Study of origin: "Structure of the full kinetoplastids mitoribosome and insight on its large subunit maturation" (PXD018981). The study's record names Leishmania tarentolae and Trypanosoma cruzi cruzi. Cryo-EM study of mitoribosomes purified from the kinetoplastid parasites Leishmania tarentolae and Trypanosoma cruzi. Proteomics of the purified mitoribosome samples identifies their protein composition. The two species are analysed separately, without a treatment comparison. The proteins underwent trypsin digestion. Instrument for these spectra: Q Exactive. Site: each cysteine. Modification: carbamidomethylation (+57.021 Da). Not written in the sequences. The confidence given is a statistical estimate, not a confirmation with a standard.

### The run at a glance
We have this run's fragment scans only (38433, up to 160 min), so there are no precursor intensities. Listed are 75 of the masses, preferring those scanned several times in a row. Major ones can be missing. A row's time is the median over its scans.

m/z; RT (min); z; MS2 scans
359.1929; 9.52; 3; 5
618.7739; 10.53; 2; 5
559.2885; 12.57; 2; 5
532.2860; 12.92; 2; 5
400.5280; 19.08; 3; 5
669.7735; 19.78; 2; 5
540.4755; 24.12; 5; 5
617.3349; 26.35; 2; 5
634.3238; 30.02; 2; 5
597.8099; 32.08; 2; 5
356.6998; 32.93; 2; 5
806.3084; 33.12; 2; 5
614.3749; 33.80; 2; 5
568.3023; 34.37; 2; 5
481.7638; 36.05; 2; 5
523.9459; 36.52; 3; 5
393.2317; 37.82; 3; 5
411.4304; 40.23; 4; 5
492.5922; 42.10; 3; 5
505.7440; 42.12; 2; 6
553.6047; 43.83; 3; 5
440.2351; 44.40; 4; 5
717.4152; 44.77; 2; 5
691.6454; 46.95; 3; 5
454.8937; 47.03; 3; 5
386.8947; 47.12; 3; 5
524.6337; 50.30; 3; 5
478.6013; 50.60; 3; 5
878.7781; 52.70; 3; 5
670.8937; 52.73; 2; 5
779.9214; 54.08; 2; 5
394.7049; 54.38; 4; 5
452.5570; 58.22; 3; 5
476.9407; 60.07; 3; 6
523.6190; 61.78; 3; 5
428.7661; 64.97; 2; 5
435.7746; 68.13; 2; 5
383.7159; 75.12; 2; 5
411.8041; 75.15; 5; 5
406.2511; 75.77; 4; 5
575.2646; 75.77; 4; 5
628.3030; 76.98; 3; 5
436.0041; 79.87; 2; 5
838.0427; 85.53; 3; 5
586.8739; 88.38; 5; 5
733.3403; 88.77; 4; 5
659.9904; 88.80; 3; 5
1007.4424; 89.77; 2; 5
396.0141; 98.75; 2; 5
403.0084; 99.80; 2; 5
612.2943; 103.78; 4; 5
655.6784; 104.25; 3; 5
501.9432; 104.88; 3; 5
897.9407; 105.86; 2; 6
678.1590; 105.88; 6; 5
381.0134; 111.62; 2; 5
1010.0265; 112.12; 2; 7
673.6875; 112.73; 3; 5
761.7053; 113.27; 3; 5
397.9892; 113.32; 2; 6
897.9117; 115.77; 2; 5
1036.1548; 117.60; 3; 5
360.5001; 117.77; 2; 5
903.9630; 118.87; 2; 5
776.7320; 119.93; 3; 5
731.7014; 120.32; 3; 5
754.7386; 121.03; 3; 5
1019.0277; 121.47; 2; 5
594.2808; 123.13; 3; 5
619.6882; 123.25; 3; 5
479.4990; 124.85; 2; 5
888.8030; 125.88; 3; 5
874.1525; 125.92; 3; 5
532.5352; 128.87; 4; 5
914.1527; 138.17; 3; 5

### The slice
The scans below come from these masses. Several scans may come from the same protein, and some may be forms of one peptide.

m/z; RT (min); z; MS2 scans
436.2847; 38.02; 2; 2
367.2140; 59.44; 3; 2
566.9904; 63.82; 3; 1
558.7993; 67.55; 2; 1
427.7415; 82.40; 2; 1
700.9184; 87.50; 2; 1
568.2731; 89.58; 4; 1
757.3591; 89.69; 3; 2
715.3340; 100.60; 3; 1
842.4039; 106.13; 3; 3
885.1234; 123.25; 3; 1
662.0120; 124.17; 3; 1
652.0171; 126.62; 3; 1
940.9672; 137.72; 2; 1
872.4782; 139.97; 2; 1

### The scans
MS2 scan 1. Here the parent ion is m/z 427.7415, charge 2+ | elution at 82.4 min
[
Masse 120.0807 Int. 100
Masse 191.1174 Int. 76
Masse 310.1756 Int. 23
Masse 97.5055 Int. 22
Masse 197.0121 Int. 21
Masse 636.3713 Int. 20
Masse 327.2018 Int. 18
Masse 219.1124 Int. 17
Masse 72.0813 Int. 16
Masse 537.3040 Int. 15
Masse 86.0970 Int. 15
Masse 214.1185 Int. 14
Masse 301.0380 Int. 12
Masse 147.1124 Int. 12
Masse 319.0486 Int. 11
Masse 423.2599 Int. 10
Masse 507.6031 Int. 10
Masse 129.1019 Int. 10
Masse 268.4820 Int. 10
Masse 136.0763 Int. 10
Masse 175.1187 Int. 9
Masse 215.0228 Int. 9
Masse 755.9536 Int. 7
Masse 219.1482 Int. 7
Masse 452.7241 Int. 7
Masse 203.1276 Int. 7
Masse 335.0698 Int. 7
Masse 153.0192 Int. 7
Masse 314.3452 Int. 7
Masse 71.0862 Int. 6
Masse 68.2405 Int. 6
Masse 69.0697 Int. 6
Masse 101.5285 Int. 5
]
Potential peptides: {"AFVNLYK": "90%"}
Matched peaks: 120.0807: imm(F), 191.1174: a2, 310.1756: y2, 636.3713: y5, 327.2018: internal VNL, 219.1124: b2, 72.0813: imm(V), 537.3040: y4, 86.0970: imm(L/I), 214.1185: internal VN, 147.1124: y1, 423.2599: y3, 129.1019: y1-H2O, 136.0763: imm(Y)

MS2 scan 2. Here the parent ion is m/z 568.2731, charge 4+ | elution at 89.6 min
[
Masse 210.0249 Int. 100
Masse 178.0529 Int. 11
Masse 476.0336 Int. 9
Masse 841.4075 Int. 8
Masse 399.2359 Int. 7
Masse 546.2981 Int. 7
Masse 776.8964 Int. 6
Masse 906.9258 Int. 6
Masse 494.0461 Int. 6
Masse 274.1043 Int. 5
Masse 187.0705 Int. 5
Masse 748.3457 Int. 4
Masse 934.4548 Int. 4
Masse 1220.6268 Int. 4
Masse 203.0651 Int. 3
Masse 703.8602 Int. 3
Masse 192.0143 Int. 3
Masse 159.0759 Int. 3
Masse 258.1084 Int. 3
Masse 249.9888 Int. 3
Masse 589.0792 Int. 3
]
Potential peptides: {"LSDAAMEFTRVDSVDDTGGRK": "90%"}
Matched peaks: 841.4075: y15++, 906.9258: y16++, 934.4548: y9

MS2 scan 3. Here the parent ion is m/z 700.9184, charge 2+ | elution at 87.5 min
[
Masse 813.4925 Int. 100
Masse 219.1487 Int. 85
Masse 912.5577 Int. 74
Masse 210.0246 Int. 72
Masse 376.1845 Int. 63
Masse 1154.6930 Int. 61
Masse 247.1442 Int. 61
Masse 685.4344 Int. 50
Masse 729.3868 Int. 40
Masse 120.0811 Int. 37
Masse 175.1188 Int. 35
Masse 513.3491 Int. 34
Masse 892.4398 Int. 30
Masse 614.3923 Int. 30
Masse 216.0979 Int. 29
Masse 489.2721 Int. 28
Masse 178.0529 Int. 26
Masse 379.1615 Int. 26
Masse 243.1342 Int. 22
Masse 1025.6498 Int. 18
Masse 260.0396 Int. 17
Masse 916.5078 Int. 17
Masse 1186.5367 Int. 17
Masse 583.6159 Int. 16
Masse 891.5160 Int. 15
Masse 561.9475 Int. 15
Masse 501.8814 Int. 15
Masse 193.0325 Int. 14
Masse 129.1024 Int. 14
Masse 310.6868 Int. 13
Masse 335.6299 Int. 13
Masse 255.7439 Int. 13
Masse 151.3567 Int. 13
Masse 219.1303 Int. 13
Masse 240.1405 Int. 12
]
Potential peptides: {"FVELVQATPLKR": "99%"}
Matched peaks: 813.4925: y7, 219.1487: a2, 912.5577: y8, 376.1845: b3, 1154.6930: y10, 247.1442: b2, 685.4344: y6, 120.0811: imm(F), 175.1188: y1, 513.3491: y4, 614.3923: y5, 489.2721: b4, 243.1342: internal EL, 1025.6498: y9

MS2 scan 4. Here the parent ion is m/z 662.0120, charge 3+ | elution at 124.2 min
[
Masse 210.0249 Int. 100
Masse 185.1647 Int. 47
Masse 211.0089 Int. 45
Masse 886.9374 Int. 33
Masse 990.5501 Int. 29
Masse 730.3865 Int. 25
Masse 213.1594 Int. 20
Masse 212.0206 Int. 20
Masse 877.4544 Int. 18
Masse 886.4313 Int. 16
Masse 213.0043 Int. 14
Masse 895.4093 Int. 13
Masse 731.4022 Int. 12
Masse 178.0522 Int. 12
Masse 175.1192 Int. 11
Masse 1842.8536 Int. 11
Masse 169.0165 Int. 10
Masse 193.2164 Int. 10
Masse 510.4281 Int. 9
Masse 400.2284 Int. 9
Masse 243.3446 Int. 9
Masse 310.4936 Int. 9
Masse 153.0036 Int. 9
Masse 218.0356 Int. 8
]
Potential peptides: {"LVSAEEEHVLFPVVMER": "90%"}
Matched peaks: 185.1647: a2, 886.9374: y15++ iso1, 730.3865: y6, 213.1594: b2, 877.4544: y7, 886.4313: y15++, 895.4093: b8, 175.1192: y1

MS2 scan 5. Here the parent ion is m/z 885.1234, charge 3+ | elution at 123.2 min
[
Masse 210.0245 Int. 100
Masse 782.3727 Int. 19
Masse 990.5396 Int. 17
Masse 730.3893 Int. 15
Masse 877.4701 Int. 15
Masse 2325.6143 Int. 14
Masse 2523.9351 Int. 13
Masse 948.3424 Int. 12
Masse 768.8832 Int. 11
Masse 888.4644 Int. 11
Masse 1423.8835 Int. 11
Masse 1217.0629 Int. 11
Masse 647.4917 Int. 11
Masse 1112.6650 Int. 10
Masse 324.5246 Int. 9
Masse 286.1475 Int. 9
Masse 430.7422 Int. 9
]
Potential peptides: {"ATENPRLVSAEEEHVLFPVVMER via the M+1 peak": "60%"}
Matched peaks: 782.3727: b14++, 990.5396: y8, 730.3893: y6, 877.4701: y7, 888.4644: b16++, 286.1475: y2-H2O

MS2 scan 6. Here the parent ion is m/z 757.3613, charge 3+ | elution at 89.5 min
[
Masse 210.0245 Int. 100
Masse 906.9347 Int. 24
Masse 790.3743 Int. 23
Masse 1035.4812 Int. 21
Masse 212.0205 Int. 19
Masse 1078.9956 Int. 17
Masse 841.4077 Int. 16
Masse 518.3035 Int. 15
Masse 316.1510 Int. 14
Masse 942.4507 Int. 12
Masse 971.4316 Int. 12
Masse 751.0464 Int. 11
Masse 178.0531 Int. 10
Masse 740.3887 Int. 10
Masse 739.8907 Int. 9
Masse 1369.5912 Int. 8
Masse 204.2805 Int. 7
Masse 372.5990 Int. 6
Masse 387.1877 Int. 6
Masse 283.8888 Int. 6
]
Potential peptides: {"LSDAAMEFTRVDSVDDTGGRK": "90%"}
Matched peaks: 906.9347: y16++, 1035.4812: y19++, 1078.9956: y20++, 841.4077: y15++, 518.3035: y5, 316.1510: b3, 942.4507: y17++, 387.1877: b4

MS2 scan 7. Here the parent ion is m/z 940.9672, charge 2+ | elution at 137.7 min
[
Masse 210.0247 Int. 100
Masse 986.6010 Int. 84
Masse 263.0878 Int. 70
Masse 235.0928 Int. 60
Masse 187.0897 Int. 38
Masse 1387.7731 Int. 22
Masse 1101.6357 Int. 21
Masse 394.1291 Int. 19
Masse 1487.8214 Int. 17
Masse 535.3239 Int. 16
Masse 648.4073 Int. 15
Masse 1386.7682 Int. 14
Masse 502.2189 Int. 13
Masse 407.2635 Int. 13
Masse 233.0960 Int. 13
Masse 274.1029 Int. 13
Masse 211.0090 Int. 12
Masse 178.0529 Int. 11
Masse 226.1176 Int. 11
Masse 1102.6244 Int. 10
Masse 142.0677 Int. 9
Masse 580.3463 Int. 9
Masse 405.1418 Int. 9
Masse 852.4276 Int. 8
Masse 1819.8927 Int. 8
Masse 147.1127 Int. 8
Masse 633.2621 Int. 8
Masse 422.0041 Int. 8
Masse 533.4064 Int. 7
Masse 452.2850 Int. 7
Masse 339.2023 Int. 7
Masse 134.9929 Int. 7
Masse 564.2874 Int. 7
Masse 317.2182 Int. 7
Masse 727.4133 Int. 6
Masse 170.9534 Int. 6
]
Potential peptides: {"MMMTGDLDPQLLQFIK": "99%"}
Matched peaks: 986.6010: y8, 263.0878: b2, 235.0928: a2, 1387.7731: y12 iso1, 1101.6357: y9, 394.1291: b3, 1487.8214: y13, 535.3239: y4, 648.4073: y5, 1386.7682: y12, 407.2635: y3, 233.0960: internal MT, 274.1029: internal TGD, 226.1176: internal PQ, 580.3463: internal PQLLQ, 405.1418: internal MTGD, 147.1127: y1, 452.2850: internal PQLL, 339.2023: internal PQL, 727.4133: internal PQLLQF

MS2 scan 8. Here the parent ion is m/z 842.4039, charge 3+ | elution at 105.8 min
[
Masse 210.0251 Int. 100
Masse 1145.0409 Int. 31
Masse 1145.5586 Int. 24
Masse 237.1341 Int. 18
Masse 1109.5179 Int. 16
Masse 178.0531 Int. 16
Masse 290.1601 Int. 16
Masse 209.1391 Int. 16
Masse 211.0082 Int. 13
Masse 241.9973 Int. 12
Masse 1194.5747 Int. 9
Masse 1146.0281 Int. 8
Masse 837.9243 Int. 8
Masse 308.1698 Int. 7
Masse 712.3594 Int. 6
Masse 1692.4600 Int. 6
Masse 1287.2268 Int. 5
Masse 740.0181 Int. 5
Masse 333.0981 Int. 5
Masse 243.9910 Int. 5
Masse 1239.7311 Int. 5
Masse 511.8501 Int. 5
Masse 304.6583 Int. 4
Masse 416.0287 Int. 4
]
Potential peptides: {"HVAPSDEDVAEMLTADREVPTSR": "60%"}
Matched peaks: 1145.0409: y21++, 237.1341: b2, 1109.5179: y20++, 290.1601: b3-H2O, 209.1391: a2, 1194.5747: y22++, 837.9243: y15++, 308.1698: b3, 740.0181: y20+++

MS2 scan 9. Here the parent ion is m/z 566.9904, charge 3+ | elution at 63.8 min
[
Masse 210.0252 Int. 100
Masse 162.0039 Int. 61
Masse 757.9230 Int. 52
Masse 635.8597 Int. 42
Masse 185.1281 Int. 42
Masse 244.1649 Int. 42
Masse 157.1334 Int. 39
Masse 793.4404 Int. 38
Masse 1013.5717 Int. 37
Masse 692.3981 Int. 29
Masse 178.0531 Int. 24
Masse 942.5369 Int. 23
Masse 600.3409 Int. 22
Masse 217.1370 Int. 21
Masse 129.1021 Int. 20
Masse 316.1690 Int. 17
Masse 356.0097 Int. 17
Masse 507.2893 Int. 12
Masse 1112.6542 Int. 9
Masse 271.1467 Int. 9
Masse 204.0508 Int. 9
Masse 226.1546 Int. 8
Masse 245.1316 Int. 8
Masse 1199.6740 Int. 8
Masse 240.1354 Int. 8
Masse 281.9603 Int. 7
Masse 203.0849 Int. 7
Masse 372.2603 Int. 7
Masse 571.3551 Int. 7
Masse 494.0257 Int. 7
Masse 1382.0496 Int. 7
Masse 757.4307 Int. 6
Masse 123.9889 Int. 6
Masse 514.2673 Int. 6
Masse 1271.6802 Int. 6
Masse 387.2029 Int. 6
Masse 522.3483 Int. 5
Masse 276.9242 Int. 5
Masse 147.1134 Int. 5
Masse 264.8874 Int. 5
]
Potential peptides: {"IAMLASVAGKDAAQKPK": "99%"}
Matched peaks: 757.9230: y15++, 635.8597: y13++, 185.1281: b2, 244.1649: y2, 157.1334: a2, 793.4404: y16++, 1013.5717: y10, 692.3981: y14++, 942.5369: b10, 600.3409: y12++, 217.1370: internal ML-CO, 129.1021: y1-H2O, 316.1690: b3, 507.2893: y10++, 1112.6542: y11, 226.1546: y2-H2O, 245.1316: internal ML, 1199.6740: y12, 203.0849: internal AM, 372.2603: y3, 571.3551: y5, 757.4307: b8, 387.2029: internal AMLA, 147.1134: y1

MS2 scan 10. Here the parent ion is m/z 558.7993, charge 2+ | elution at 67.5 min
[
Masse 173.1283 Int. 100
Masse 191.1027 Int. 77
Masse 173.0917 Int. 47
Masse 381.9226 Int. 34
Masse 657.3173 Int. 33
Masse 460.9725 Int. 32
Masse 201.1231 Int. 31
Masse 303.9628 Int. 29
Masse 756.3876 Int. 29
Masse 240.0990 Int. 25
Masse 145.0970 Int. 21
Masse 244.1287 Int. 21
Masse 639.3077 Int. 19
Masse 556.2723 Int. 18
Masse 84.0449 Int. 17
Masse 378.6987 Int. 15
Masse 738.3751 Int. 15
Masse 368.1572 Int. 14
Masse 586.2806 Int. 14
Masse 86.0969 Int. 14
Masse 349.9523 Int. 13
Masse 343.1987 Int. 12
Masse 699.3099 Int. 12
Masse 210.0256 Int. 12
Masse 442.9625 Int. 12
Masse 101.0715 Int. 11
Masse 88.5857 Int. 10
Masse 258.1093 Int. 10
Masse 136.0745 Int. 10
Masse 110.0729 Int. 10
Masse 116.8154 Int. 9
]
Potential peptides: {"TVEQQAVVATA": "99%"}
Matched peaks: 173.1283: a2, 191.1027: y2, 173.0917: y2-H2O, 657.3173: b6, 201.1231: b2, 756.3876: b7, 240.0990: internal EQ-H2O, 244.1287: y3-H2O, 639.3077: b6-H2O, 84.0449: imm(E-H2O), 738.3751: b7-H2O, 586.2806: b5, 343.1987: y4-H2O, 101.0715: imm(Q), 258.1093: internal EQ

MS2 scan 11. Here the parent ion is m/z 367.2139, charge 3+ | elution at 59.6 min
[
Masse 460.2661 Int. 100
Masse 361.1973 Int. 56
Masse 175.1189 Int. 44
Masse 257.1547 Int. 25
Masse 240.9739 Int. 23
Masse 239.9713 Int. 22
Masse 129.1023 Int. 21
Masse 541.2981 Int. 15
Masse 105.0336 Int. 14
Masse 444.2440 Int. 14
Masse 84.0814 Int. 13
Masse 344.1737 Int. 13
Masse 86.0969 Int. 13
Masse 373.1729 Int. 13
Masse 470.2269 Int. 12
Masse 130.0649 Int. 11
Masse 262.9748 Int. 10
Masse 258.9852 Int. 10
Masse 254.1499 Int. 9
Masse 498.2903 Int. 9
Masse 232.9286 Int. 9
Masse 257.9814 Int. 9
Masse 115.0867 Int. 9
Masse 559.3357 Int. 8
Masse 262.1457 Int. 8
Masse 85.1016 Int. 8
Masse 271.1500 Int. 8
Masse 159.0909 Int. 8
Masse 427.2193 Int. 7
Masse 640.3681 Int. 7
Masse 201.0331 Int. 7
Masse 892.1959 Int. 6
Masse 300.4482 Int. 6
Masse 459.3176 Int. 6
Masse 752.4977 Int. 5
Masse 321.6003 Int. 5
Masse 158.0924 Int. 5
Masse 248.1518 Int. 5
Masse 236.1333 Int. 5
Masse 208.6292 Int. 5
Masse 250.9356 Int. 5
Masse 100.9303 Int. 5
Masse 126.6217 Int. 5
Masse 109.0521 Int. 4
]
Potential peptides: {"VKESPVVWR": "95%"}
Matched peaks: 460.2661: y3, 361.1973: y2, 175.1189: y1, 541.2981: b5, 444.2440: b4, 84.0814: imm(K-NH3), 344.1737: y2-NH3, 559.3357: y4, 262.1457: b5-H2O++, 271.1500: b5++, 159.0909: imm(W), 427.2193: b4-NH3, 640.3681: b6, 158.0924: y1-NH3

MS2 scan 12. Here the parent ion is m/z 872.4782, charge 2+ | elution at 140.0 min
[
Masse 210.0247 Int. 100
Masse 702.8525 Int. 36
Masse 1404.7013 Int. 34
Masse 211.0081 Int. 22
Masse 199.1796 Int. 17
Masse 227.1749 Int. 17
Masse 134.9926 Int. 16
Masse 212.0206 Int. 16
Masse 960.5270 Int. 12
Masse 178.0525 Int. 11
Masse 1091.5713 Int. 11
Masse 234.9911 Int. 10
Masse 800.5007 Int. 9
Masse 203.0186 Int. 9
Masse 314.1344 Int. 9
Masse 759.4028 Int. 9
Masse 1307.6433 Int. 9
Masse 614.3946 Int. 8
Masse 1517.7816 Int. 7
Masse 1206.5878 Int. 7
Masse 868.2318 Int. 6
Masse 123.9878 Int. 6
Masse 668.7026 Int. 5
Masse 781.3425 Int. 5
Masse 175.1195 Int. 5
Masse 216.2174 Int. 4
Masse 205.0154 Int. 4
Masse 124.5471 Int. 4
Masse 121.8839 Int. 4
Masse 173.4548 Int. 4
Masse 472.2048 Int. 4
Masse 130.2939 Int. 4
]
Potential peptides: {"LILPTDMCSVAAALLR": "99%"}
Matched peaks: 702.8525: y13++, 1404.7013: y13, 199.1796: a2, 227.1749: b2, 960.5270: y9, 1091.5713: y10, 800.5007: y8, 314.1344: internal PTD, 759.4028: y14++, 1307.6433: y12, 614.3946: y6, 1517.7816: y14, 1206.5878: y11, 175.1195: y1

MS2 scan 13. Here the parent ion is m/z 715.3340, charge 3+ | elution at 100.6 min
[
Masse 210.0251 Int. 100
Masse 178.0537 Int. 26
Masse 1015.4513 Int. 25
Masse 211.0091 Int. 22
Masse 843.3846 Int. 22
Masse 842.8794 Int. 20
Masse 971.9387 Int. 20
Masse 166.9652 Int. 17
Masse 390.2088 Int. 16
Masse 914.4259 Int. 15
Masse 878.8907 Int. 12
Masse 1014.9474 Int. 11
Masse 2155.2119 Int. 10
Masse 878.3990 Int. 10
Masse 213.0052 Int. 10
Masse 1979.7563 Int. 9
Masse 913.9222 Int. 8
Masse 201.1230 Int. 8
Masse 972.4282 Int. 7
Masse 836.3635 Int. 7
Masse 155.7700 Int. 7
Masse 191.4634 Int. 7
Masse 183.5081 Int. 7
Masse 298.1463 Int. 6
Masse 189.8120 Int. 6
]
Potential peptides: {"LSDAAMEFTRVDSVDDTGGR via the M+2 peak": "90%"}
Matched peaks: 1015.4513: y19++ iso1, 843.3846: y15++ iso1, 842.8794: y15++, 390.2088: y4, 914.4259: y17++ iso1, 1014.9474: y19++, 878.3990: y16++, 913.9222: y17++, 201.1230: b2

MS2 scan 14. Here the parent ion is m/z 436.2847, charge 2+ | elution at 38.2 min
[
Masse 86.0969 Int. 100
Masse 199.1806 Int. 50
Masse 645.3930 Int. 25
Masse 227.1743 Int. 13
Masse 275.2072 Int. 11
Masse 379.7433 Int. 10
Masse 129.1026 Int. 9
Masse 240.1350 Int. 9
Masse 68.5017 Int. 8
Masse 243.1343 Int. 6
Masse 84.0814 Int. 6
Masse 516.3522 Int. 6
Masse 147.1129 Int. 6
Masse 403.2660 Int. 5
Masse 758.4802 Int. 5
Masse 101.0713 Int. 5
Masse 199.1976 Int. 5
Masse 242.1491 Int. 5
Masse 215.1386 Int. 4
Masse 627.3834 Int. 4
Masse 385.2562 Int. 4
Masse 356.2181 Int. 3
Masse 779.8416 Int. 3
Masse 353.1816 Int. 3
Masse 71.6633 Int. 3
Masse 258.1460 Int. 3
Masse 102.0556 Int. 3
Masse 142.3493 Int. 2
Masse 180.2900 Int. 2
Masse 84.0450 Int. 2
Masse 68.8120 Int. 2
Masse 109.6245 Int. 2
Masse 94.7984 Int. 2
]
Potential peptides: {"LLELQKK": "99%"}
Matched peaks: 86.0969: imm(L/I), 199.1806: a2, 645.3930: y5, 227.1743: b2, 275.2072: y2, 379.7433: y6++, 129.1026: y1-H2O, 243.1343: internal LE, 84.0814: imm(K-NH3), 516.3522: y4, 147.1129: y1, 403.2660: y3, 758.4802: y6, 101.0713: imm(Q), 242.1491: internal LQ, 215.1386: internal LE-CO, 627.3834: y5-H2O, 385.2562: y3-H2O, 356.2181: b3, 102.0556: imm(E), 84.0450: imm(E-H2O)

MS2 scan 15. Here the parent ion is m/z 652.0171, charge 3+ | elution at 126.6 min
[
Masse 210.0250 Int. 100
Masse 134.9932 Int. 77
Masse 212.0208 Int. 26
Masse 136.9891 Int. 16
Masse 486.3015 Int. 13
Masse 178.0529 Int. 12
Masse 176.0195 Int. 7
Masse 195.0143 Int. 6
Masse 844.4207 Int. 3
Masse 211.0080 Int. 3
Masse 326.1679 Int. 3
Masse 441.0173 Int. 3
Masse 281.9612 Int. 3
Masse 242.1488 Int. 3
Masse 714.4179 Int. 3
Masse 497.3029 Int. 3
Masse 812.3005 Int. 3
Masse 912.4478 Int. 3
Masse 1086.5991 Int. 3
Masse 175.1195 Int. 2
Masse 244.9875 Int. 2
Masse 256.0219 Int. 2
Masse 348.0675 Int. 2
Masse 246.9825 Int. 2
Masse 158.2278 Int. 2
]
Potential peptides: {"IQMKEDVPLDALDPLTR": "90%"}
Matched peaks: 486.3015: y4, 844.4207: b7, 242.1488: b2, 714.4179: y6, 175.1195: y1

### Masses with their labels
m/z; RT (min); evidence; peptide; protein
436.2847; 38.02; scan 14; LLELQKK; Putative mitochondrial RNA binding complex 1 subunit (A0A2V2WKQ8)
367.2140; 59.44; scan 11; VKESPVVWR; Putative mitochondrial RNA binding complex 1 subunit (A0A2V2WKQ8)
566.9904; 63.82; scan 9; IAMLASVAGKDAAQKPK; Putative mitochondrial RNA binding complex 1 subunit (A0A2V2WKQ8)
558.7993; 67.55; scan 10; TVEQQAVVATA; Putative mitochondrial RNA binding complex 1 subunit (A0A2V2WKQ8)
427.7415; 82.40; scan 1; AFVNLYK; Putative mitochondrial RNA binding complex 1 subunit (A0A2V2WKQ8)
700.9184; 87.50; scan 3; FVELVQATPLKR; Putative mitochondrial RNA binding complex 1 subunit (A0A2V2WKQ8)
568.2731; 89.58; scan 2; LSDAAMEFTRVDSVDDTGGRK; Putative mitochondrial RNA binding complex 1 subunit (A0A2V2WKQ8)
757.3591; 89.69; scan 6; LSDAAMEFTRVDSVDDTGGRK; Putative mitochondrial RNA binding complex 1 subunit (A0A2V2WKQ8)
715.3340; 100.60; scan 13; LSDAAMEFTRVDSVDDTGGR via the M+2 peak; Putative mitochondrial RNA binding complex 1 subunit (A0A2V2WKQ8)
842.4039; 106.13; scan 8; HVAPSDEDVAEMLTADREVPTSR (uncertain); a variant or close relative of Putative mitochondrial RNA binding complex 1 subunit (A0A2V2WKQ8), if the peptide is right
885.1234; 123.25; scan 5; ATENPRLVSAEEEHVLFPVVMER via the M+1 peak (uncertain); Putative mitochondrial RNA binding complex 1 subunit (A0A2V2WKQ8), if the peptide is right
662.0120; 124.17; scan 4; LVSAEEEHVLFPVVMER; Putative mitochondrial RNA binding complex 1 subunit (A0A2V2WKQ8)
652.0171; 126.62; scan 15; IQMKEDVPLDALDPLTR; Putative mitochondrial RNA binding complex 1 subunit (A0A2V2WKQ8)
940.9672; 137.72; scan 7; MMMTGDLDPQLLQFIK; Putative mitochondrial RNA binding complex 1 subunit (A0A2V2WKQ8)
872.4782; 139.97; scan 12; LILPTDMCSVAAALLR; Putative mitochondrial RNA binding complex 1 subunit (A0A2V2WKQ8)

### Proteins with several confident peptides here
- Scans 1, 2, 3, 4, 6, 7, 9, 10, 11, 12, 13, 14 and 15: 12 peptides of Putative mitochondrial RNA binding complex 1 subunit (C3747_81g28, A0A2V2WKQ8, Trypanosoma cruzi). These scans cover residues 72-92, 207-223, 260-276, 418-424, 457-463, 496-511, 643-675, 849-869 and 886-896 of its 896 residues. Scans 5 and 8 may belong here too.